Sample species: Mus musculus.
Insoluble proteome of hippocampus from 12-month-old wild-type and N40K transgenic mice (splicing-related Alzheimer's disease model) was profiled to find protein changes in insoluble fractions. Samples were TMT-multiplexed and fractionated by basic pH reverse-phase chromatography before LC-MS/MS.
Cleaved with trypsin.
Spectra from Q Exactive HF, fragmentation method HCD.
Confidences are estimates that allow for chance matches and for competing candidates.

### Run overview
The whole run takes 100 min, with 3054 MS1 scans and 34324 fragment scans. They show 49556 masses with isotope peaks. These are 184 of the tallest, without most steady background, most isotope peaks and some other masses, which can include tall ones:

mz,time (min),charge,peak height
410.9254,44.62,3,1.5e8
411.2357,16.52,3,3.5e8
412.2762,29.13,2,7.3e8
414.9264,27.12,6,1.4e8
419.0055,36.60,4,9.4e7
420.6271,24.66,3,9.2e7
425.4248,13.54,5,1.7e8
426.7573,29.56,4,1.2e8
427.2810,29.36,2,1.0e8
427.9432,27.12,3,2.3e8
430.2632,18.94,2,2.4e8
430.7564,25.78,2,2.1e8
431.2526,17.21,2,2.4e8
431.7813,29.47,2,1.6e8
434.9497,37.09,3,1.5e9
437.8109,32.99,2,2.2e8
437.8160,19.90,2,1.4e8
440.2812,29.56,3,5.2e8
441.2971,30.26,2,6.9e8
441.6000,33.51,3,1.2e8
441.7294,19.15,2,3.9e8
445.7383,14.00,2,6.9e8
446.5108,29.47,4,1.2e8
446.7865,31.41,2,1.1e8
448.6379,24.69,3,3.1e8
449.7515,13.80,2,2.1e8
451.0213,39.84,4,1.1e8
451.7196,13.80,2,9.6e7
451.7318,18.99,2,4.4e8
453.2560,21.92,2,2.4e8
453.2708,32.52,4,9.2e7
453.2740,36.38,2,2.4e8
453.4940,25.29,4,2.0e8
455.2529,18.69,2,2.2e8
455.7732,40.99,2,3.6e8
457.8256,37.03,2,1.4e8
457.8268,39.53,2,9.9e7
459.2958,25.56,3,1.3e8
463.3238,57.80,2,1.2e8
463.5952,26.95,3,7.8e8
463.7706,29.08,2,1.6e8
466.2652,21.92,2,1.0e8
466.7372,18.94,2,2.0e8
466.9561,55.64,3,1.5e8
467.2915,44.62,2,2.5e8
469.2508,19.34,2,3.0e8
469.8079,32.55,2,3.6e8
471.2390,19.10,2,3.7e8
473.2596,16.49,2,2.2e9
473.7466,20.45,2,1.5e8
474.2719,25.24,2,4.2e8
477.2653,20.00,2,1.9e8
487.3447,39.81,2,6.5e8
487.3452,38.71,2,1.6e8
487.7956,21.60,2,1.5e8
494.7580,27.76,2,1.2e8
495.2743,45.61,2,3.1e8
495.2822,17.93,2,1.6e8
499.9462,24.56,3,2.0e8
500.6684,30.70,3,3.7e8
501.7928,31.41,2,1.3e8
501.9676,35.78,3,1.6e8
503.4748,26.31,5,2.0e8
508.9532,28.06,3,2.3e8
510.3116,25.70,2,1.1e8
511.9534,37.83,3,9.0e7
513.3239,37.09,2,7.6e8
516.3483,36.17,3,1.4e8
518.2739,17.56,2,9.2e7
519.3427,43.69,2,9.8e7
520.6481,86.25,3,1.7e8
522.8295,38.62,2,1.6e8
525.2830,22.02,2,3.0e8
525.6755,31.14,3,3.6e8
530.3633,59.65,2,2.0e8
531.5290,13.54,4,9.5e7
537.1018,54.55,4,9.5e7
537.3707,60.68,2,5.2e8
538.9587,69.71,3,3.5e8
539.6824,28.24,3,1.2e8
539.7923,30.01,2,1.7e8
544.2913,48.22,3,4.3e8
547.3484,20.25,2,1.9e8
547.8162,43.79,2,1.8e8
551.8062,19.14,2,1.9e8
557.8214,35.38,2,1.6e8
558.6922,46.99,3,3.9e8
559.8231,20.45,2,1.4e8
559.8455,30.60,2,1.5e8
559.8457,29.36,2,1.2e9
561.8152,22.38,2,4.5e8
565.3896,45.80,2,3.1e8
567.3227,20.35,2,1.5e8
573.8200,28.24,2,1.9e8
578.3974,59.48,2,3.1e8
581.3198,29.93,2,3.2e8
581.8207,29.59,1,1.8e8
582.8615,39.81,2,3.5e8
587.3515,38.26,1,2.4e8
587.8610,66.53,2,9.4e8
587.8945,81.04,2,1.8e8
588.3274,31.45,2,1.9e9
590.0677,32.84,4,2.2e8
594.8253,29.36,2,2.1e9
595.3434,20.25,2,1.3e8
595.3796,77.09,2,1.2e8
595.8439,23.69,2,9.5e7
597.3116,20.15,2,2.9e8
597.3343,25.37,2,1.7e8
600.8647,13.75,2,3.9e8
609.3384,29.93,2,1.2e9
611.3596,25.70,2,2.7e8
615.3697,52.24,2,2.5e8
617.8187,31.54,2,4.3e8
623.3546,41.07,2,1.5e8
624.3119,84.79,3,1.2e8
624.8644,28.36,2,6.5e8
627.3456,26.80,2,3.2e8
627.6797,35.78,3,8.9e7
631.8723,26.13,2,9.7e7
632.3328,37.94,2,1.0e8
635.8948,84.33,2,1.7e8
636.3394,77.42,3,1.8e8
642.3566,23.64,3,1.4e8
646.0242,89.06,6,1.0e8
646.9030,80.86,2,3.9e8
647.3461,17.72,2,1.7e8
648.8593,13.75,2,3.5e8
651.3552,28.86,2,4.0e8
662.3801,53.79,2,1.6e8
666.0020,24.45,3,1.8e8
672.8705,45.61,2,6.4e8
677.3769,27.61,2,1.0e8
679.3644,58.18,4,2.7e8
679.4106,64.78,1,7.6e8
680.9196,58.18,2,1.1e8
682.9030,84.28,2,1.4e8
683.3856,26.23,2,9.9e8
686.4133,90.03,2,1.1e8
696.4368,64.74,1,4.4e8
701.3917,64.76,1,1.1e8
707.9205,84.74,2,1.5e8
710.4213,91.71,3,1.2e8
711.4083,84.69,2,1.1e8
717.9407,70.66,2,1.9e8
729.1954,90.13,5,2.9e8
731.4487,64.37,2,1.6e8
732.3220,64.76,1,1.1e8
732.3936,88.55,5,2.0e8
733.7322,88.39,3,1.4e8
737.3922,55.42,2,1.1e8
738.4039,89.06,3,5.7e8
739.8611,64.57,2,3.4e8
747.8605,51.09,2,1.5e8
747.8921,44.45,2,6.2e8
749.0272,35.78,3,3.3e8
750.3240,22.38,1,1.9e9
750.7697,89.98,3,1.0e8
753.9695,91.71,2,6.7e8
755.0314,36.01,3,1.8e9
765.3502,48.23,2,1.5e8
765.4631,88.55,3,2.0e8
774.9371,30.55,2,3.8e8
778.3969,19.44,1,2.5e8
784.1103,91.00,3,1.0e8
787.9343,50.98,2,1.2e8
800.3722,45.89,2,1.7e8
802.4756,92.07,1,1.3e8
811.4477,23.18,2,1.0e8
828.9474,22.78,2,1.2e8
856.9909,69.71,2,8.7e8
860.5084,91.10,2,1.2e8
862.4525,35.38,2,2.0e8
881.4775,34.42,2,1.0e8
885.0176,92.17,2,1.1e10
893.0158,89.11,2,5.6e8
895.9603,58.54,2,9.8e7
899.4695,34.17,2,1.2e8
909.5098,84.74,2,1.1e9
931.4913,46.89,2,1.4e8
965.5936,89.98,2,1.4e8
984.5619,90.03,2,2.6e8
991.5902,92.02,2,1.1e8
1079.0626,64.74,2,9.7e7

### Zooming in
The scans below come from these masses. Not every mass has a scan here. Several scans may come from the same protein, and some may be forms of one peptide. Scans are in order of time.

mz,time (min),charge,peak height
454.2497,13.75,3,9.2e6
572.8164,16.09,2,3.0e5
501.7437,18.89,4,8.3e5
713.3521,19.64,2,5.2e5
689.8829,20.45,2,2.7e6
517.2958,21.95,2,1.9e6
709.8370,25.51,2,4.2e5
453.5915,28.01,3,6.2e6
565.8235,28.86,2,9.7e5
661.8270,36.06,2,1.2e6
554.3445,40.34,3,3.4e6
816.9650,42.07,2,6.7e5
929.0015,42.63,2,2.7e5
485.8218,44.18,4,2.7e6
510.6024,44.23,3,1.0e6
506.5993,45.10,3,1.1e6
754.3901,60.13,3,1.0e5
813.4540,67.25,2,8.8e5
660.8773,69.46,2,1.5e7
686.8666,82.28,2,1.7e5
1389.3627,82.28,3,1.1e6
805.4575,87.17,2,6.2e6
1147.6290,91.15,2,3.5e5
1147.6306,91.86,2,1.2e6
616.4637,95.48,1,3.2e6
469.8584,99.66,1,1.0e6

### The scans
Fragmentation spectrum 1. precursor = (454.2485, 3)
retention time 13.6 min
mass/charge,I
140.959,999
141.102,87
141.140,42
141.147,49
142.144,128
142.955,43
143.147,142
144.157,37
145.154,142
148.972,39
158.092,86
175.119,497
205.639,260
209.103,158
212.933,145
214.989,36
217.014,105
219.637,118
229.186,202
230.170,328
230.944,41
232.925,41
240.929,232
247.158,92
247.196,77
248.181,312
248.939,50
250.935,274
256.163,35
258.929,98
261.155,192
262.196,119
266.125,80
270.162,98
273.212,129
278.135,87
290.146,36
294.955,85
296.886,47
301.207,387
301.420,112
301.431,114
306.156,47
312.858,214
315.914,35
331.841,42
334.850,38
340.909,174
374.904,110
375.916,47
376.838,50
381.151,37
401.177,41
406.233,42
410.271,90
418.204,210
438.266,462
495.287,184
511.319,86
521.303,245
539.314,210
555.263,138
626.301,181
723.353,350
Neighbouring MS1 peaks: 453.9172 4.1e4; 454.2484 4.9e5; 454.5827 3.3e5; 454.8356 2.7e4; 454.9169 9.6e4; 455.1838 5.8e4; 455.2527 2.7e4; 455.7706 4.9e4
Call: (tmt)-AHTVPAHQDR 99%
Peak annotations: y1-NH3 = 158.092; y1 = 175.119; b2++ = 219.637; whole tag = 230.170; b3-H2O++ = 261.155; b3++ = 270.162; a1 = 273.212; y4++ = 278.135; y2 = 290.146; b1 = 301.207; internal PAH = 306.156; internal HQD = 381.151; y3-NH3 = 401.177; a2 = 410.271; y3 = 418.204; b2 = 438.266; a3 = 511.319; b3-H2O = 521.303; b3 = 539.314; y4 = 555.263; y5 = 626.301; y6 = 723.353

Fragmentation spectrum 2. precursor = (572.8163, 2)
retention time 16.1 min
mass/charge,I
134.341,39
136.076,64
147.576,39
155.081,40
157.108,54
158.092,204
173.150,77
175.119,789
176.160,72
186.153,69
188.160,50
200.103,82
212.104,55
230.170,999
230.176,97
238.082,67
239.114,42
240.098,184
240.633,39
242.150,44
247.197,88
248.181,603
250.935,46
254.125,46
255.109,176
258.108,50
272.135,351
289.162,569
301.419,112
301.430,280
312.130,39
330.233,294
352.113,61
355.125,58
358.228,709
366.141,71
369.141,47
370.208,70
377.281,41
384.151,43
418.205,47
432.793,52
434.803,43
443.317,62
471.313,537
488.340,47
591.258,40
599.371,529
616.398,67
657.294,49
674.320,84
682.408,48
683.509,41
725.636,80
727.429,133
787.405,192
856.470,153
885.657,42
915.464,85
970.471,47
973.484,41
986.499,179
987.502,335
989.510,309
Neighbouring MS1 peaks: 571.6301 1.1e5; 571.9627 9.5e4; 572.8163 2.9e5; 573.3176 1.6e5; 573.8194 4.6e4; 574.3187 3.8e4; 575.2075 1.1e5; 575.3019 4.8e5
Call: (tmt)-QLQQENR 99%
Peak annotations: y1-H2O = 157.108; y1-NH3 = 158.092; y1 = 175.119; whole tag = 230.170; internal QE-H2O = 240.098; internal LQ = 242.150; internal QE = 258.108; y2-NH3 = 272.135; y2 = 289.162; a1 = 330.233; b1 = 358.228; internal LQQ = 370.208; y3 = 418.205; a2 = 443.317; b2 = 471.313; b3 = 599.371; y5-NH3 = 657.294; y5 = 674.320; b4 = 727.429; y6 = 787.405; b5 = 856.470

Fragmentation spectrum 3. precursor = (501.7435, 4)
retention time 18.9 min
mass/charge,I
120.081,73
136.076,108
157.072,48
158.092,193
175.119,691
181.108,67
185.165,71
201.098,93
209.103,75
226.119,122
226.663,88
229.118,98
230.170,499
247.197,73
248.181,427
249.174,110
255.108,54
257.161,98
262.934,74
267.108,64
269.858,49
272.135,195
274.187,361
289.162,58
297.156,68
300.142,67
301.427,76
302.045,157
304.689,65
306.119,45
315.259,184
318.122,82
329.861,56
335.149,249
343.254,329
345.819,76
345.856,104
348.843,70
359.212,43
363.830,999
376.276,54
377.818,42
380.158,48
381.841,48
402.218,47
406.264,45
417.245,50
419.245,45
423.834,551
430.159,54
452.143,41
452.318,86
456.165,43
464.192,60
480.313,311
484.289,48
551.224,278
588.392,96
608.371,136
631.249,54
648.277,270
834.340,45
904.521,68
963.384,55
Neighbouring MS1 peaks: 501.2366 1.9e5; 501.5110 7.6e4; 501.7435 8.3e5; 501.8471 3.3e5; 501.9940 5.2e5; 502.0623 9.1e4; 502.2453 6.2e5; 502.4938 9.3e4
Call: (tmt)-IHQPQAHEGEPSEC(cam)R 99%
Peak annotations: y1-NH3 = 158.092; y1 = 175.119; whole tag = 230.170; y4-H2O++ = 267.108; internal PQA = 297.156; b3++ = 304.689; a1 = 315.259; y2-NH3 = 318.122; y2 = 335.149; b1 = 343.254; y6-H2O++ = 380.158; b5++ = 417.245; a2 = 452.318; y3 = 464.192; b2 = 480.313; y4 = 551.224; b3 = 608.371; y5-NH3 = 631.249; y5 = 648.277; y7 = 834.340; b6 = 904.521; y8 = 963.384

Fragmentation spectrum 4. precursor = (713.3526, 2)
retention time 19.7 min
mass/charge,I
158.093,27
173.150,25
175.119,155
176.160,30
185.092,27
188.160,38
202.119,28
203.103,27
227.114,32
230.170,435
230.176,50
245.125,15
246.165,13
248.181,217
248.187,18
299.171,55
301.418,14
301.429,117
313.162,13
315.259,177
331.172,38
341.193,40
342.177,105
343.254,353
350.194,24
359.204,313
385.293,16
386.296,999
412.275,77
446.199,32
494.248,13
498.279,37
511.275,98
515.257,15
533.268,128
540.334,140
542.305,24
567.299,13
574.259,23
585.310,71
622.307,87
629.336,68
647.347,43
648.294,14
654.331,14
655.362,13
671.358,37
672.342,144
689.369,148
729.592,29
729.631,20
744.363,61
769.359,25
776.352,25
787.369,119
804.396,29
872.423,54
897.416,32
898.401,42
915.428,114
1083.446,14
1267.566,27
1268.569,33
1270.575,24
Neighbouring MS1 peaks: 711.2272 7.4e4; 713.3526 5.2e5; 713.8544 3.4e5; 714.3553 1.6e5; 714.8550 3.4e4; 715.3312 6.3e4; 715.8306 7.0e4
Call: (tmt)-LC(triox)QDSSRPSR 90%
Peak annotations: y1-NH3 = 158.093; y1 = 175.119; whole tag = 230.170; y2-NH3 = 245.125; internal SSR-H2O = 313.162; a1 = 315.259; internal SSR = 331.172; y3-H2O = 341.193; y3-NH3 = 342.177; b1 = 343.254; y3 = 359.204; internal DSSR = 446.199; b2 = 494.248; y4-NH3 = 498.279; y5-NH3 = 585.310; b3 = 622.307; y6-H2O = 671.358; y6-NH3 = 672.342; y6 = 689.369; y7-NH3 = 787.369; y7 = 804.396; y8-NH3 = 915.428; y9 = 1083.446

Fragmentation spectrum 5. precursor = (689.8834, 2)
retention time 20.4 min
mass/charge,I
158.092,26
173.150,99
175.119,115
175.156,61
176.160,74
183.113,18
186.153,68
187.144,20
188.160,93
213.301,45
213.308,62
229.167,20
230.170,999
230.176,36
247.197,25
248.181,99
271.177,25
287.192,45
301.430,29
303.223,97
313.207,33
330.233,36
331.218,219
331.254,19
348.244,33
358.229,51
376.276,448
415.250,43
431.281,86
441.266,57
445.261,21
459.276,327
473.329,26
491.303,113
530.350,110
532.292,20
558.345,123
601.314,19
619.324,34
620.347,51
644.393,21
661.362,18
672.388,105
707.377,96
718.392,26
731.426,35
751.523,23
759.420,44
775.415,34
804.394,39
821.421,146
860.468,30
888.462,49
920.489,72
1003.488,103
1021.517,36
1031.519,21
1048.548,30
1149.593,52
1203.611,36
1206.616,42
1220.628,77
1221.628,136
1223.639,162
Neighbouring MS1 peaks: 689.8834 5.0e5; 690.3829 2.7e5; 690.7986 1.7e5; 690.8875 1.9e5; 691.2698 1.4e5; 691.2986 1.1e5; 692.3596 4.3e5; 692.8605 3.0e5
Call: (tmt)-QSSSVGSQTLR 90%
Peak annotations: y1-NH3 = 158.092; y1 = 175.119; whole tag = 230.170; y2-NH3 = 271.177; a1 = 330.233; b1 = 358.229; b2 = 445.261; b3 = 532.292; b4-H2O = 601.314; b4 = 619.324; y6 = 661.362; b5 = 718.392; b6 = 775.415; y10 = 1021.517

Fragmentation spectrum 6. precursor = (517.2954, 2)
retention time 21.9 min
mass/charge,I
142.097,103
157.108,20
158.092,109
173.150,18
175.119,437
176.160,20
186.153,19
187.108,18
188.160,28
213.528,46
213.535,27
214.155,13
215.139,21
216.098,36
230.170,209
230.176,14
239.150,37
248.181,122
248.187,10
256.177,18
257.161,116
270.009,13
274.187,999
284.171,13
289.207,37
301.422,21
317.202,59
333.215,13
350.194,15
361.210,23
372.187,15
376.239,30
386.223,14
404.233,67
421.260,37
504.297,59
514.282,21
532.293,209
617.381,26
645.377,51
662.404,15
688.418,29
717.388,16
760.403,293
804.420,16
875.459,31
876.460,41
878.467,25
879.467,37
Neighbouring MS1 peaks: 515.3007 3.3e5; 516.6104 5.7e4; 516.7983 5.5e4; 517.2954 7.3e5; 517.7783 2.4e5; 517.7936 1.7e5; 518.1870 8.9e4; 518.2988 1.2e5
Call: (tmt)-SSQLDVR 99%
Peak annotations: y1-H2O = 157.108; y1-NH3 = 158.092; y1 = 175.119; internal SQ = 216.098; whole tag = 230.170; y2-H2O = 256.177; y2-NH3 = 257.161; y2 = 274.187; a1 = 289.207; b1 = 317.202; y6-H2O++ = 350.194; y3-NH3 = 372.187; a2 = 376.239; b2-H2O = 386.223; b2 = 404.233; a3 = 504.297; b3-H2O = 514.282; b3 = 532.293; a4 = 617.381; b4 = 645.377; y6 = 717.388; b5 = 760.403

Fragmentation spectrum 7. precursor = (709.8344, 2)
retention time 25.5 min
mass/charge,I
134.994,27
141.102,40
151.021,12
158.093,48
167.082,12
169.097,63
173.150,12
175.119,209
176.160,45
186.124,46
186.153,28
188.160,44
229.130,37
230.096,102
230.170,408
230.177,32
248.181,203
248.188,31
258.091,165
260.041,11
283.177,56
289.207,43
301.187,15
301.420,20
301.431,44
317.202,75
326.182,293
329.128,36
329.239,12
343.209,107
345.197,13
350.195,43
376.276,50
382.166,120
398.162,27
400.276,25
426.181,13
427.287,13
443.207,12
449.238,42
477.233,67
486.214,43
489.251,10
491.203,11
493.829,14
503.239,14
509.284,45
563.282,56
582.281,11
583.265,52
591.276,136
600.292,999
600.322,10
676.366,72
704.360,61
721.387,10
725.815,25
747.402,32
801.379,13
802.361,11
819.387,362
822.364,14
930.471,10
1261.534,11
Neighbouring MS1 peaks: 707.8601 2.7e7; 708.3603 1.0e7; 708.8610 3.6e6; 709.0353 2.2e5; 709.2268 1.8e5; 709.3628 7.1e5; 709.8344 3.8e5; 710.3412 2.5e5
Call: (tmt)-SC(cam)NLDPC(cam)PAR 90%
Peak annotations: internal PA-CO = 141.102; y1-NH3 = 158.093; internal PA = 169.097; y1 = 175.119; y2-NH3 = 229.130; internal PC(cam)-CO = 230.096; whole tag = 230.170; internal PC(cam) = 258.091; a1 = 289.207; b1 = 317.202; y3-NH3 = 326.182; internal C(cam)PA = 329.128; y3 = 343.209; internal PC(cam)PA = 426.181; a2 = 449.238; b2 = 477.233; y4-NH3 = 486.214; y4 = 503.239; a3 = 563.282; y5-NH3 = 583.265; b3 = 591.276; y5 = 600.292; a4 = 676.366; b4 = 704.360; b5-H2O = 801.379; b5-NH3 = 802.361; b5 = 819.387

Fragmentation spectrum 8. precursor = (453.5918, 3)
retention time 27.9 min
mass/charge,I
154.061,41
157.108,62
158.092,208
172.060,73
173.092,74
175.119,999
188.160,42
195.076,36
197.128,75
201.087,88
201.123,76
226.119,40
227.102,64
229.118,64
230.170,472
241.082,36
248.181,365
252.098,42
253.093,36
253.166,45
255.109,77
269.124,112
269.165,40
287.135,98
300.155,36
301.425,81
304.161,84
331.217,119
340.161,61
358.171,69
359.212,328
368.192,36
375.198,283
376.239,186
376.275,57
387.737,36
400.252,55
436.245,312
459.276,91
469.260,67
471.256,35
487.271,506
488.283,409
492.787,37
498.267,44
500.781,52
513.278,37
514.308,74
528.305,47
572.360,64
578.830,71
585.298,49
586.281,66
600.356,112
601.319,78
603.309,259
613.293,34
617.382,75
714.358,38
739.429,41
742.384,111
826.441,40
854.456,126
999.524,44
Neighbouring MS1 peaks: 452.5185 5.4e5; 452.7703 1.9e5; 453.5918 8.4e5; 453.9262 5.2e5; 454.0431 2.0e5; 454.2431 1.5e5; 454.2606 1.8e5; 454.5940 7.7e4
Call: (tmt)-EQIRDLAER 99%
Peak annotations: y1-H2O = 157.108; y1-NH3 = 158.092; internal AE-CO = 173.092; y1 = 175.119; internal AE = 201.087; internal DL-CO = 201.123; internal DL = 229.118; whole tag = 230.170; y2-NH3 = 287.135; internal DLA = 300.155; y2 = 304.161; a1 = 331.217; y3-NH3 = 358.171; b1 = 359.212; y3 = 375.198; b5++ = 436.245; a2 = 459.276; b2-H2O = 469.260; y4-NH3 = 471.256; b2 = 487.271; y4 = 488.283; b6++ = 492.787; y8++ = 500.781; internal QIRD = 513.278; b7++ = 528.305; a3 = 572.360; y5-H2O = 585.298; y5-NH3 = 586.281; b3 = 600.356; y5 = 603.309; b4-NH3 = 739.429; y6-NH3 = 742.384; b5-NH3 = 854.456

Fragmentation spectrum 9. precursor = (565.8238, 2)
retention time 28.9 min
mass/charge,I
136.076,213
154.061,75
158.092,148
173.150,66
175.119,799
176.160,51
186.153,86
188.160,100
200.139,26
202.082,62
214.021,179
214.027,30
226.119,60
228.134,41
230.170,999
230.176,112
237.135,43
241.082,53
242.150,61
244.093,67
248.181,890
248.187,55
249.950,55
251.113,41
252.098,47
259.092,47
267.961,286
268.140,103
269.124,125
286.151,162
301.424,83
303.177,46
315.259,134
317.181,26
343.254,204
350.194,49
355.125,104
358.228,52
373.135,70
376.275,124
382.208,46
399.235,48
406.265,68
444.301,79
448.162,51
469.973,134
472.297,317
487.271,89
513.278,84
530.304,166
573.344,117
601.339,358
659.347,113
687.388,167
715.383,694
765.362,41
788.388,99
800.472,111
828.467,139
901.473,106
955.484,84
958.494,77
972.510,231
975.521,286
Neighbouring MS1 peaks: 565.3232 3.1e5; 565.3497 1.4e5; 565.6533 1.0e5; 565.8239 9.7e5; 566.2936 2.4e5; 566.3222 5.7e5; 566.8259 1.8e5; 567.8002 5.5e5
Call: (tmt)-LEENLQR 90%
Peak annotations: y1-NH3 = 158.092; y1 = 175.119; whole tag = 230.170; y2-NH3 = 286.151; y2 = 303.177; a1 = 315.259; b1 = 343.254; internal EEN-H2O = 355.125; internal EEN = 373.135; y3-NH3 = 399.235; a2 = 444.301; b2 = 472.297; y4-NH3 = 513.278; y4 = 530.304; a3 = 573.344; b3 = 601.339; y5 = 659.347; a4 = 687.388; b4 = 715.383; y6 = 788.388; a5 = 800.472; b5 = 828.467

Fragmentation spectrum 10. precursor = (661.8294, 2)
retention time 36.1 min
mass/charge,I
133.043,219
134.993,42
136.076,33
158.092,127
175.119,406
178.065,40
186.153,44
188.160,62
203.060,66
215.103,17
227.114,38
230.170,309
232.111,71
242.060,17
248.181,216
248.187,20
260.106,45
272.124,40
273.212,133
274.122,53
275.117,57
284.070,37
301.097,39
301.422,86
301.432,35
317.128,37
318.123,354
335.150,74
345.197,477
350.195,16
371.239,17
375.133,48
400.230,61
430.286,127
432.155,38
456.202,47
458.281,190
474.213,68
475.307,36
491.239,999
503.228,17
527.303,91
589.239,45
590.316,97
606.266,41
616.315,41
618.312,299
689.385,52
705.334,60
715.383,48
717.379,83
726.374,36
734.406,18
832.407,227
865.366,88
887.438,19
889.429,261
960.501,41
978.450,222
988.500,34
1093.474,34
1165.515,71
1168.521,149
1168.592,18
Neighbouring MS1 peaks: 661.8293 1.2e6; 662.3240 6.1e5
Call: (tmt)-DIC(cam)VDGVC(cam)R 90%
Peak annotations: Imm-C(cam) = 133.043; y1-NH3 = 158.092; y1 = 175.119; internal VD = 215.103; whole tag = 230.170; internal C(cam)V-CO = 232.111; internal C(cam)V = 260.106; internal VDG = 272.124; internal IC(cam) = 274.122; internal GVC(cam) = 317.128; y2-NH3 = 318.123; y2 = 335.150; b1 = 345.197; internal C(cam)VD = 375.133; a2 = 430.286; internal C(cam)VDG = 432.155; b2 = 458.281; y4-NH3 = 474.213; y4 = 491.239; y5-NH3 = 589.239; a3 = 590.316; y5 = 606.266; b3 = 618.312; a4 = 689.385; y6 = 705.334; b4 = 717.379; b5 = 832.407; y7 = 865.366; b6 = 889.429; a7 = 960.501; y8 = 978.450; b7 = 988.500

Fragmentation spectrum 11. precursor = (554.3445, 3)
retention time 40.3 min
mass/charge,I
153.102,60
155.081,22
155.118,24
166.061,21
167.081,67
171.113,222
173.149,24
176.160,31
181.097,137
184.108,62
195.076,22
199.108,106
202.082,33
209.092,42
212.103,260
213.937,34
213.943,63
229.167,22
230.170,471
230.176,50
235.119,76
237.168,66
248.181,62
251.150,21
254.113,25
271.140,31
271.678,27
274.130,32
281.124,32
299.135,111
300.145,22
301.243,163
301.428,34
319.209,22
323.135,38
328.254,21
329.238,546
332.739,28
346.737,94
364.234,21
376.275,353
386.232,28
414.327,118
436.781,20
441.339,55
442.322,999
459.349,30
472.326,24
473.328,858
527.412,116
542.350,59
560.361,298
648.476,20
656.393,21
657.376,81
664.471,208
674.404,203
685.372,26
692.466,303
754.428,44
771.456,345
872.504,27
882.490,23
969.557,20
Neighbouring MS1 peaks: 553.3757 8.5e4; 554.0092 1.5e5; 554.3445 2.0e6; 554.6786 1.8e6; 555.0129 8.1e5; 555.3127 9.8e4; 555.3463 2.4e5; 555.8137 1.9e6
Call: (tmt)-VILHPTPNSPK(tmt) 99%
Peak annotations: internal PT-CO = 171.113; internal PT-H2O = 181.097; internal PN-CO = 184.108; internal PT = 199.108; internal NS = 202.082; internal PN = 212.103; whole tag = 230.170; internal HP = 235.119; y2++ = 237.168; internal LH = 251.150; y3-H2O++ = 271.678; internal PNS-H2O = 281.124; internal PNS = 299.135; a1 = 301.243; b1 = 329.238; b4++ = 346.737; internal ILH = 364.234; y1 = 376.275; y5++ = 386.232; a2 = 414.327; b6-H2O++ = 436.781; b2 = 442.322; y2 = 473.328; a3 = 527.412; y3-H2O = 542.350; y3 = 560.361; y4-H2O = 656.393; y4-NH3 = 657.376; a4 = 664.471; y4 = 674.404; b4 = 692.466; y5-NH3 = 754.428; y5 = 771.456; y6 = 872.504; y7 = 969.557

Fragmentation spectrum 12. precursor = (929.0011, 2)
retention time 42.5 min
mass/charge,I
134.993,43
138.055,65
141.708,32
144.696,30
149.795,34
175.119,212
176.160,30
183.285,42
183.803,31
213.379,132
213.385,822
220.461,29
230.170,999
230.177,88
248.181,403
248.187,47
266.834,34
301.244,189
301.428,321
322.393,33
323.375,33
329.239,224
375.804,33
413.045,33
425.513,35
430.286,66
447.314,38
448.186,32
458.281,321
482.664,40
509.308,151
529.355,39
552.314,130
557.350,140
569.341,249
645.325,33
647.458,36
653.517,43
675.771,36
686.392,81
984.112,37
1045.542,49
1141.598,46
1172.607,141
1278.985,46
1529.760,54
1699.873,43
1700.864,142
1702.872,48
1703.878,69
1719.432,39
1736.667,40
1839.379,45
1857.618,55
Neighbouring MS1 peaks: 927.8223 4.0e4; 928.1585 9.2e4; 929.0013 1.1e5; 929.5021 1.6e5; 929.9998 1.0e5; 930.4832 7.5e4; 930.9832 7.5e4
Call: (tmt)-VEVESGGSAAATPPLSR 90%
Peak annotations: y1 = 175.119; whole tag = 230.170; a1 = 301.244; b1 = 329.239; a2 = 430.286; b2 = 458.281; a3 = 529.355; y5-NH3 = 552.314; b3 = 557.350; y5 = 569.341; b4 = 686.392; b9 = 1045.542

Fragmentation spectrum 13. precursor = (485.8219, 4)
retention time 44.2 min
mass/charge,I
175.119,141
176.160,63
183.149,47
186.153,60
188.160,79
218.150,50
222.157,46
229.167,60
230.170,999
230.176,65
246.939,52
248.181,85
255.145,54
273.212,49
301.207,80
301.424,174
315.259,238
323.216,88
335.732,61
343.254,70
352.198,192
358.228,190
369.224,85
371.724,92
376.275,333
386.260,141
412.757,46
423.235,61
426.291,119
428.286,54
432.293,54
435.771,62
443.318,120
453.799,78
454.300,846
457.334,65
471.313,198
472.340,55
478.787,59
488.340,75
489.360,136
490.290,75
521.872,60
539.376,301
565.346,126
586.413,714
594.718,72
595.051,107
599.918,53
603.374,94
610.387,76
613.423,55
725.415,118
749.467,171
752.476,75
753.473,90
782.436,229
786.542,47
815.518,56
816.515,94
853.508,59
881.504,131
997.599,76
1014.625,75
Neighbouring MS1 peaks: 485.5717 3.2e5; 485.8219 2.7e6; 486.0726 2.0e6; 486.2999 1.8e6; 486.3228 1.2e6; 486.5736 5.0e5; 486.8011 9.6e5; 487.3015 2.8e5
Call: (tmt)-AGIRDGVVK(tmt)PLK(tmt) 99%
Peak annotations: whole tag = 230.170; a1 = 273.212; b1 = 301.207; b2 = 358.228; b5++ = 371.724; y1 = 376.275; a3 = 443.318; b3 = 471.313; y4++ = 472.340; y2 = 489.360; y5++ = 521.872; y3 = 586.413; y7++ = 599.918; b4-NH3 = 610.387; internal GVVK(tmt) = 613.423; b5-NH3 = 725.415; b6-NH3 = 782.436; b7-NH3 = 881.504; b8 = 997.599

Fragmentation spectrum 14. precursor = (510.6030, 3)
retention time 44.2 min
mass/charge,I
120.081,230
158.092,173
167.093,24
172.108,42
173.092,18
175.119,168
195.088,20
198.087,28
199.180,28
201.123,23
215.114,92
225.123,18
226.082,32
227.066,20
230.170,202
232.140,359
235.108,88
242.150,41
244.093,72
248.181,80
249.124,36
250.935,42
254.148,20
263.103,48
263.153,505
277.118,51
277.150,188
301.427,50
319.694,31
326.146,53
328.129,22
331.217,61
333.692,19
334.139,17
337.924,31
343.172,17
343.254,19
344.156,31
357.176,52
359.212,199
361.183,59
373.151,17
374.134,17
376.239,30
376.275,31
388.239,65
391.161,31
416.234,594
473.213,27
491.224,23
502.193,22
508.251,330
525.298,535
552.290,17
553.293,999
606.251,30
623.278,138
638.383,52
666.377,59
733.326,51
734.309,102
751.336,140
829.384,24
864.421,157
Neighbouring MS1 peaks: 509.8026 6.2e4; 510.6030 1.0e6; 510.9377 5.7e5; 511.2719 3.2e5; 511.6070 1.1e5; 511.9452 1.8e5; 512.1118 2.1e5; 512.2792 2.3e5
Call: (tmt)-EGHILQDFEGR 99%
Peak annotations: Imm-F = 120.081; y1-NH3 = 158.092; internal GH-CO = 167.093; y1 = 175.119; internal GH = 195.088; y2-NH3 = 215.114; whole tag = 230.170; y2 = 232.140; internal DF-CO = 235.108; internal LQ = 242.150; internal QD = 244.093; internal FE-CO = 249.124; internal DF = 263.103; internal FE = 277.118; b3++ = 277.150; a1 = 331.217; b4++ = 333.692; internal FEG = 334.139; y3-H2O = 343.172; y3-NH3 = 344.156; internal LQD = 357.176; b1 = 359.212; y3 = 361.183; a2 = 388.239; internal QDF = 391.161; b2 = 416.234; y4-NH3 = 491.224; y4 = 508.251; a3 = 525.298; b3 = 553.293; y5-NH3 = 606.251; y5 = 623.278; a4 = 638.383; b4 = 666.377; y6-H2O = 733.326; y6-NH3 = 734.309; y6 = 751.336; y7 = 864.421

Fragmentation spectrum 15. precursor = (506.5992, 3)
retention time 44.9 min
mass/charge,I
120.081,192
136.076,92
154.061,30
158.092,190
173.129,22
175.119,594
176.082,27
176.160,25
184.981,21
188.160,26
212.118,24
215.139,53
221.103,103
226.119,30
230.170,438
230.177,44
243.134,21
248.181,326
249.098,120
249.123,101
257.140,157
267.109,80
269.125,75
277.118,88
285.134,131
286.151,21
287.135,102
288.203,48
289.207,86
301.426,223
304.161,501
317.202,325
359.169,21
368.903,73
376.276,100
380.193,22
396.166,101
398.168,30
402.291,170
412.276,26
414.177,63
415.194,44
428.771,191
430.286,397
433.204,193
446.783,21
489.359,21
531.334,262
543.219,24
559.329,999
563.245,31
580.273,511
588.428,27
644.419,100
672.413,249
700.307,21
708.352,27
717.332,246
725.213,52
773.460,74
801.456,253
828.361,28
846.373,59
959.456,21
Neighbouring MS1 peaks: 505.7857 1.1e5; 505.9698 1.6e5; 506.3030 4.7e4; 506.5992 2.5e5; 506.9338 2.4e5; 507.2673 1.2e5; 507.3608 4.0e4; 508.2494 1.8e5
Call: (tmt)-SIELEHFEER 99%
Peak annotations: Imm-F = 120.081; y1-NH3 = 158.092; y1 = 175.119; internal IE-CO = 215.139; whole tag = 230.170; internal IE = 243.134; internal EH-H2O = 249.098; internal FE-CO = 249.123; internal HF-CO = 257.140; internal EH = 267.109; internal FE = 277.118; internal HF = 285.134; y2-H2O = 286.151; y2-NH3 = 287.135; a1 = 289.207; y2 = 304.161; b1 = 317.202; y5++ = 359.169; internal LEH = 380.193; internal EHF-H2O = 396.166; a2 = 402.291; b2-H2O = 412.276; internal EHF = 414.177; y3-H2O = 415.194; b2 = 430.286; y3 = 433.204; a3 = 531.334; internal EHFE = 543.219; b3 = 559.329; y4-NH3 = 563.245; y4 = 580.273; a4 = 644.419; b4 = 672.413; y5-NH3 = 700.307; y5 = 717.332; a5 = 773.460; b5 = 801.456; y6-H2O = 828.361; y6 = 846.373; y7 = 959.456

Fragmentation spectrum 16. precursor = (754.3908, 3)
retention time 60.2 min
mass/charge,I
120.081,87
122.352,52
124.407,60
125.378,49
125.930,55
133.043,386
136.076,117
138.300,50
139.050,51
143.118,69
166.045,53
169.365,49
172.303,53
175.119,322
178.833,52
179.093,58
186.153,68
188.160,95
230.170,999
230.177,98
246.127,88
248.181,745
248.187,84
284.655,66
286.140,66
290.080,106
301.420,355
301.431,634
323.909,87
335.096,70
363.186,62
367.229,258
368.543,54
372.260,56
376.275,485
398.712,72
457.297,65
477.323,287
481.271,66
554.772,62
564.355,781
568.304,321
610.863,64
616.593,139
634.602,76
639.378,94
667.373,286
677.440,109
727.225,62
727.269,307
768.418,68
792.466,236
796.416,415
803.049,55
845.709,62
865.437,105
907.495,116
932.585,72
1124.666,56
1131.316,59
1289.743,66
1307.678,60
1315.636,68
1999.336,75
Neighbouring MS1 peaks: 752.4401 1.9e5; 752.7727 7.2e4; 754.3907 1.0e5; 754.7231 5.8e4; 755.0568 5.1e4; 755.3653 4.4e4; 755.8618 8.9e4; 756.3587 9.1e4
Call: (tmt)-HNSVEC(cam)LDGLDDISTK(tmt) 99%
Peak annotations: Imm-C(cam) = 133.043; whole tag = 230.170; b3++ = 284.655; internal LDG = 286.140; b1 = 367.229; y1 = 376.275; b5++ = 398.712; y2 = 477.323; b2 = 481.271; y3 = 564.355; b3 = 568.304; a4 = 639.378; b4 = 667.373; y4 = 677.440; a5 = 768.418; y5 = 792.466; b5 = 796.416; y6 = 907.495

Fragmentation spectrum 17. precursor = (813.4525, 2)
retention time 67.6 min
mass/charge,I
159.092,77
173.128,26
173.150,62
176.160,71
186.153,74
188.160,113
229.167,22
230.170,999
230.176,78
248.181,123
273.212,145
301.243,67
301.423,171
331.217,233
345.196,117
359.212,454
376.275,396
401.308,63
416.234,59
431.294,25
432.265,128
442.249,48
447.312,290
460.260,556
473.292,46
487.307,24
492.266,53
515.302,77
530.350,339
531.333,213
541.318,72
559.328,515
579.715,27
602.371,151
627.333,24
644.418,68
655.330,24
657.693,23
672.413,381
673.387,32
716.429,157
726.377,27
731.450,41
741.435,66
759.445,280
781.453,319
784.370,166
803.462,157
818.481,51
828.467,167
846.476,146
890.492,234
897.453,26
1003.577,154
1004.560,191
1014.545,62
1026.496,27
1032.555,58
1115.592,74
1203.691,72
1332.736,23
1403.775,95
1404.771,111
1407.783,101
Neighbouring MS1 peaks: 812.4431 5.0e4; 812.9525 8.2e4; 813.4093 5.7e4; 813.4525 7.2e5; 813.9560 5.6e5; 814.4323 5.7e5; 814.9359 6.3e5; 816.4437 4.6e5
Call: (tmt)-ETVLSSWM(ox)AK(tmt) 99%
Peak annotations: Imm-W = 159.092; whole tag = 230.170; a1 = 331.217; b1 = 359.212; y1 = 376.275; a2 = 432.265; b2-H2O = 442.249; y2 = 447.312; b2 = 460.260; y3-CH4SO = 530.350; a3 = 531.333; b3-H2O = 541.318; b3 = 559.328; a4 = 644.418; b4 = 672.413; y4-CH4SO = 716.429; a5 = 731.450; b5-H2O = 741.435; b5 = 759.445; prec-CH4SO++ = 781.453; y5-CH4SO = 803.462; a6 = 818.481; b6-H2O = 828.467; b6 = 846.476; y6-CH4SO = 890.492; y7-CH4SO = 1003.577; a7 = 1004.560; b7-H2O = 1014.545; b7 = 1032.555; b8-CH4SO = 1115.592; y9-CH4SO = 1203.691
Apparently also in the isolation window: (tmt)-DFYELEPEK(tmt) [z=2] - b2 = 492.266; y3 = 602.371; b3 = 655.330; b4 = 784.370; b5 = 897.453; b6 = 1026.496

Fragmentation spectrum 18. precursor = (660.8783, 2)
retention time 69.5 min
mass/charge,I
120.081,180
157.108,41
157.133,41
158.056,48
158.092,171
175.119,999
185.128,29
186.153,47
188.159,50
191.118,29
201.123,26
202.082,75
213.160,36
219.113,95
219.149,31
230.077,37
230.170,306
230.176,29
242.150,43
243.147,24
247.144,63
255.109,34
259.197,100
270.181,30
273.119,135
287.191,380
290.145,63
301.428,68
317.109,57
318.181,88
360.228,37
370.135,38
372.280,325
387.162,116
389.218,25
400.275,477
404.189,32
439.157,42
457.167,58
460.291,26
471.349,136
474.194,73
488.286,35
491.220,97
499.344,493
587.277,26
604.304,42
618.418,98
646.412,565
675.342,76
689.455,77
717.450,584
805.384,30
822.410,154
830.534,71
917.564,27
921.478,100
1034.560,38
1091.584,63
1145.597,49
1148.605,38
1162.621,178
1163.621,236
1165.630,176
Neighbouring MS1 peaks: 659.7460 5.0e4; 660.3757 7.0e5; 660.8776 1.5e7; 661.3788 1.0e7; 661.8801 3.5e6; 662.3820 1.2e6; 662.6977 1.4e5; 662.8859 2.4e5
Call: (tmt)-GLVFAISNDR 99%
Peak annotations: Imm-F = 120.081; y1-H2O = 157.108; internal AI-CO = 157.133; y1-NH3 = 158.092; y1 = 175.119; internal AI = 185.128; internal FA-CO = 191.118; internal IS = 201.123; internal SN = 202.082; internal LV = 213.160; internal FA = 219.113; internal VF-CO = 219.149; internal ND = 230.077; whole tag = 230.170; internal VF = 247.144; a1 = 259.197; y2-NH3 = 273.119; b1 = 287.191; y2 = 290.145; internal SND = 317.109; internal VFA = 318.181; internal LVF = 360.228; a2 = 372.280; y3-NH3 = 387.162; b2 = 400.275; y3 = 404.189; a3 = 471.349; y4-NH3 = 474.194; y4 = 491.220; b3 = 499.344; y5-NH3 = 587.277; y5 = 604.304; a4 = 618.418; b4 = 646.412; y6 = 675.342; a5 = 689.455; b5 = 717.450; y7-NH3 = 805.384; y7 = 822.410; b6 = 830.534; b7 = 917.564; y8 = 921.478; y9 = 1034.560

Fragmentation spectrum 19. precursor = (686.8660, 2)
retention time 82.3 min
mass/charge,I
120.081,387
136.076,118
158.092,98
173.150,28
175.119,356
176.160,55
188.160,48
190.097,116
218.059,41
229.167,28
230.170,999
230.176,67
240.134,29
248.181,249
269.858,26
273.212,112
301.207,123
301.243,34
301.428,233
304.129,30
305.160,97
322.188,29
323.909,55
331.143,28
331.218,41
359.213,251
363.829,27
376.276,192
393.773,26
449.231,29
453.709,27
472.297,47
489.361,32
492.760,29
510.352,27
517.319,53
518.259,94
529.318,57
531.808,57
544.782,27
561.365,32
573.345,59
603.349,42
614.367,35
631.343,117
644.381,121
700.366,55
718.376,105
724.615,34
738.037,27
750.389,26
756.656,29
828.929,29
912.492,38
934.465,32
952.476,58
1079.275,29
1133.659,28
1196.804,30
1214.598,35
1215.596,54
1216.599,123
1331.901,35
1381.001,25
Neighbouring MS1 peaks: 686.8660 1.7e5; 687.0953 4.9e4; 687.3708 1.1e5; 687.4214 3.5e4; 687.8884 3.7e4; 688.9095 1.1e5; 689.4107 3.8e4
Call: (tmt)-AC(cam)GLSFSVFR 99%
Peak annotations: Imm-F = 120.081; y1-NH3 = 158.092; y1 = 175.119; whole tag = 230.170; a1 = 273.212; b1 = 301.207; y2-NH3 = 305.160; y2 = 322.188; internal C(cam)GL = 331.143; b3 = 518.259; a4 = 603.349; b4 = 631.343; b5-H2O = 700.366; b5 = 718.376; y8 = 912.492; b7-H2O = 934.465; b7 = 952.476

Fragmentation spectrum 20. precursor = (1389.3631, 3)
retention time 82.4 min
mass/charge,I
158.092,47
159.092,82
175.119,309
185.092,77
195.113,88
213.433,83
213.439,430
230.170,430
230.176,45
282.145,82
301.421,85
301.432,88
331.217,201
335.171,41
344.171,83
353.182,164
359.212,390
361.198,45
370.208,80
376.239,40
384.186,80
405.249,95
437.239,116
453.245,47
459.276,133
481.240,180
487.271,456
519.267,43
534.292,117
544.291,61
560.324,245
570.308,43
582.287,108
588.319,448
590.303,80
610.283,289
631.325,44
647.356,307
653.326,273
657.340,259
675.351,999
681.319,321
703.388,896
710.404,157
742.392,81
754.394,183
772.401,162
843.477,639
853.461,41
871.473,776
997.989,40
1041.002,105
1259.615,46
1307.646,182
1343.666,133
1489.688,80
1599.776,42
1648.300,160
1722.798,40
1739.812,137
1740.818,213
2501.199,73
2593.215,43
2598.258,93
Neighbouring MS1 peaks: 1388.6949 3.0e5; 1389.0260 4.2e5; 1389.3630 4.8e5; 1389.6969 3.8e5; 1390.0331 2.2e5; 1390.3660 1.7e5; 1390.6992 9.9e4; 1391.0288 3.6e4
Call: (tmt)-EQTSPVPPSAQEAPPPLESPRPPGPPATSGC(cam)DLAGTWR selected as M+2 85%; alternatively none of these 15%
Peak annotations: y1-NH3 = 158.092; Imm-W = 159.092; y1 = 175.119; internal SP = 185.092; internal PP = 195.113; whole tag = 230.170; internal PPS = 282.145; a1 = 331.217; y2-NH3 = 344.171; internal PPSA = 353.182; b1 = 359.212; y2 = 361.198; internal PSAQ = 384.186; internal PPPL = 405.249; internal PPLE = 437.239; a2 = 459.276; internal PPSAQ = 481.240; b2 = 487.271; y4 = 519.267; internal PPPLE = 534.292; a3 = 560.324; b3-H2O = 570.308; b3 = 588.319; y5 = 590.303; internal PPSAQE = 610.283; a4 = 647.356; b4-H2O = 657.340; b4 = 675.351; y6 = 703.388; b5-H2O = 754.394; b5 = 772.401; a6 = 843.477; b6-H2O = 853.461; b6 = 871.473; y17-NH3 = 1722.798; y17 = 1739.812; y17 13C = 1740.818

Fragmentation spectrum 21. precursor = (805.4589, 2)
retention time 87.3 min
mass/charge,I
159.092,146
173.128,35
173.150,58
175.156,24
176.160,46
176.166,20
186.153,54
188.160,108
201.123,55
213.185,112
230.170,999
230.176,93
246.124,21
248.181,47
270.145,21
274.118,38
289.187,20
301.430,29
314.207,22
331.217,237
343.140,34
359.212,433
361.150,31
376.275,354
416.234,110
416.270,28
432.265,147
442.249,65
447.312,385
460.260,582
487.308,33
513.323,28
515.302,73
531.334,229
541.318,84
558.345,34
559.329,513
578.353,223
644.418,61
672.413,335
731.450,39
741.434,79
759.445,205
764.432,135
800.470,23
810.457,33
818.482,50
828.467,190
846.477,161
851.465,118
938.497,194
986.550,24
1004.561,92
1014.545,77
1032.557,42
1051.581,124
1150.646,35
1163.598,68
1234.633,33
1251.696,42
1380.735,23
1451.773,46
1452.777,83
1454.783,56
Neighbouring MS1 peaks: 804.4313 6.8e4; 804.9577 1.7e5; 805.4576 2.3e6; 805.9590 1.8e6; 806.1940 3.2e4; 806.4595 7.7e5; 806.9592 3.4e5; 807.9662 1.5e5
Against scan 17, the neutral mass is about 15.99 Da lighter. Recurring here: scan 17's b2, b3, b4, b5, b6, b7, y1 and y2.
Call: (tmt)-ETVLSSWMAK(tmt) 99%
Peak annotations: Imm-W = 159.092; internal TV-CO = 173.128; internal TV = 201.123; whole tag = 230.170; internal SW-CO = 246.124; internal SW = 274.118; internal TVL = 314.207; a1 = 331.217; internal SSW-H2O = 343.140; b1 = 359.212; internal SSW = 361.150; y1 = 376.275; a2 = 432.265; b2-H2O = 442.249; y2 = 447.312; b2 = 460.260; a3 = 531.334; b3-H2O = 541.318; b3 = 559.329; y3 = 578.353; a4 = 644.418; b4 = 672.413; a5 = 731.450; b5-H2O = 741.434; b5 = 759.445; y4 = 764.432; a6 = 818.482; b6-H2O = 828.467; b6 = 846.477; y5 = 851.465; y6 = 938.497; a7 = 1004.561; b7-H2O = 1014.545; b7 = 1032.557; y7 = 1051.581; y8 = 1150.646; b8 = 1163.598; b9 = 1234.633; y9 = 1251.696

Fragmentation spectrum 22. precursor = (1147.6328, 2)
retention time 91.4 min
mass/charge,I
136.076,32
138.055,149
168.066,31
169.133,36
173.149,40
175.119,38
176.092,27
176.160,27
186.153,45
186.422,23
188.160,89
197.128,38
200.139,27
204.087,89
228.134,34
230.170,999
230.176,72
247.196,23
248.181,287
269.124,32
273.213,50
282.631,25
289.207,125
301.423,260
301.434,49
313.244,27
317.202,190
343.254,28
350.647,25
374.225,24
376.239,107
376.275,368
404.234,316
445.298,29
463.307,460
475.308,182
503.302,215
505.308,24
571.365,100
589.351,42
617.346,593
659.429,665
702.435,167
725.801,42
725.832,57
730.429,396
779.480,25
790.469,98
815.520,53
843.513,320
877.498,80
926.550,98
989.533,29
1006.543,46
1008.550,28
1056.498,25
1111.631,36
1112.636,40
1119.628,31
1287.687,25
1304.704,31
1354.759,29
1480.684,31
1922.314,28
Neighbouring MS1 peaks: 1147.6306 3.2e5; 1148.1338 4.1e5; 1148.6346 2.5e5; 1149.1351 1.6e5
Call: (tmt)-SSVNLLM(ox)ANLESMPVSK(tmt) 99%
Peak annotations: internal PV-CO = 169.133; internal PV = 197.128; internal NL-CO = 200.139; internal NL = 228.134; whole tag = 230.170; a1 = 289.207; b1 = 317.202; a2 = 376.239; y1 = 376.275; b2 = 404.234; y2-H2O = 445.298; y2 = 463.307; a3 = 475.308; b3 = 503.302; a4 = 589.351; b4 = 617.346; y4 = 659.429; a5 = 702.435; b5 = 730.429; y5 = 790.469; a6 = 815.520; b6 = 843.513; y6 = 877.498; b7-CH4SO = 926.550; y16++ = 989.533; y7 = 1006.543; b9-CH4SO = 1111.631; b9-CH4SO 13C = 1112.636; y8 = 1119.628; y10-NH3 = 1287.687; y10 = 1304.704

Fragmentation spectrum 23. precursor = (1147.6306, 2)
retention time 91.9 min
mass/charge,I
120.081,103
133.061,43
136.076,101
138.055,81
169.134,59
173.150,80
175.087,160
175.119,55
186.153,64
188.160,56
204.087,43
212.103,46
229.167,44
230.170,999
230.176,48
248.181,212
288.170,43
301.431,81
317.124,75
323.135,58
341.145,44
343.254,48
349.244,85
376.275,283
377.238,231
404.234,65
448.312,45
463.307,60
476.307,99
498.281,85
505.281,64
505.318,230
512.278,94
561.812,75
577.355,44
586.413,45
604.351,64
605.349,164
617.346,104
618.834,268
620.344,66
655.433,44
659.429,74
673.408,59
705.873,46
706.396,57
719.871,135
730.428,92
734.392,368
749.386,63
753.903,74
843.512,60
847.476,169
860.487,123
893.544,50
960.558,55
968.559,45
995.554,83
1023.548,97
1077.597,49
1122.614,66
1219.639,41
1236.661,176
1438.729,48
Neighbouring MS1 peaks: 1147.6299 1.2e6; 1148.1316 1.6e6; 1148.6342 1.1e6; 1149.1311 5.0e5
Same precursor as scan 22 and at about the same time. Recurring here: scan 22's b2, b4, b5, b6, y1, y2 and y4.
Call: (tmt)-SSVNLLM(ox)ANLESMPVSK(tmt) 65%; alternatively (tmt)-SSVNLLMANLESM(ox)PVSK(tmt) 25%
The site of the modification is ambiguous.
Peak annotations, assuming the first: whole tag = 230.170; y1 = 376.275; b2 = 404.234; y2 = 463.307; b4 = 617.346; y4 = 659.429; b5 = 730.428; b6 = 843.512

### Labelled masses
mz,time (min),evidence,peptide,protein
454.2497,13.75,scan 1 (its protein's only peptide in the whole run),(tmt)-AHTVPAHQDR,Hccs (rests on one peptide)
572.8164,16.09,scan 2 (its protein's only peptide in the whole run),(tmt)-QLQQENR,Smc3 (rests on one peptide)
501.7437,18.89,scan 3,(tmt)-IHQPQAHEGEPSEC(cam)R,Papln
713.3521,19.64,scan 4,(tmt)-LC(triox)QDSSRPSR,Dclk2
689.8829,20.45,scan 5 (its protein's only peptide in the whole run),(tmt)-QSSSVGSQTLR,Cenpa (rests on one peptide)
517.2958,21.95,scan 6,(tmt)-SSQLDVR,Tgfbrap1
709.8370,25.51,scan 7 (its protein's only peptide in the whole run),(tmt)-SC(cam)NLDPC(cam)PAR,Adamtsl1 (rests on one peptide)
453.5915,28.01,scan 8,(tmt)-EQIRDLAER,Tsc22d4
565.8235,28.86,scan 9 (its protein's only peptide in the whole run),(tmt)-LEENLQR,Cfap141 (rests on one peptide)
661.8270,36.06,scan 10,(tmt)-DIC(cam)VDGVC(cam)R,Papln
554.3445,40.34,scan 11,(tmt)-VILHPTPNSPK(tmt),Cadps
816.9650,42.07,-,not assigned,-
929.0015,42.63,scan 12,(tmt)-VEVESGGSAAATPPLSR,Tsc22d4
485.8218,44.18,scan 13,(tmt)-AGIRDGVVK(tmt)PLK(tmt),Fasn
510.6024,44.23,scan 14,(tmt)-EGHILQDFEGR,Tgfbrap1
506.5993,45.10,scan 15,(tmt)-SIELEHFEER,Dclk2
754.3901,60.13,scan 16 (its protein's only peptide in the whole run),(tmt)-HNSVEC(cam)LDGLDDISTK(tmt),Kcnj3 (rests on one peptide)
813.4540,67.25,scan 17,(tmt)-ETVLSSWM(ox)AK(tmt),Cadps
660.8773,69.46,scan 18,(tmt)-GLVFAISNDR,Dclk2
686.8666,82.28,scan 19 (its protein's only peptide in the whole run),(tmt)-AC(cam)GLSFSVFR,Rnf34 (rests on one peptide)
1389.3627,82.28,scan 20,(tmt)-EQTSPVPPSAQEAPPPLESPRPPGPPATSGC(cam)DLAGTWR selected as M+2,Dclk2
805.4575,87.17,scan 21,(tmt)-ETVLSSWMAK(tmt),Cadps
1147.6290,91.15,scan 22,(tmt)-SSVNLLM(ox)ANLESMPVSK(tmt),Cadps
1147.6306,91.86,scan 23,(tmt)-SSVNLLM(ox)ANLESMPVSK(tmt) (site uncertain),Cadps
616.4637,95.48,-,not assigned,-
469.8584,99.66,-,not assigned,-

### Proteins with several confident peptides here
- Scans 3 and 10: 2 peptides of Papilin (Papln, Q9EPX2). These scans cover residues 148-156 and 702-716 of its 1280 residues.
- Scans 4, 15, 18 and 20: 4 peptides of Serine/threonine-protein kinase DCLK2 (Dclk2, Q6PGN3). These scans cover residues 6-15, 86-95 and 705-752 of its 756 residues.
- Scans 6 and 14: 2 peptides of Transforming growth factor-beta receptor-associated protein 1 (Tgfbrap1, Q3UR70). These scans cover residues 286-296 and 375-381 of its 860 residues.
- Scans 8 and 12: 2 peptides of TSC22 domain family protein 4 (Tsc22d4, Q9EQN3). These scans cover residues 212-228 and 338-346 of its 387 residues.
- Scans 11, 17, 21, 22 and 23: 3 peptides of Calcium-dependent secretion activator 1 (Cadps, Q80TJ1). These scans cover residues 229-238, 343-359 and 478-488 of its 1355 residues.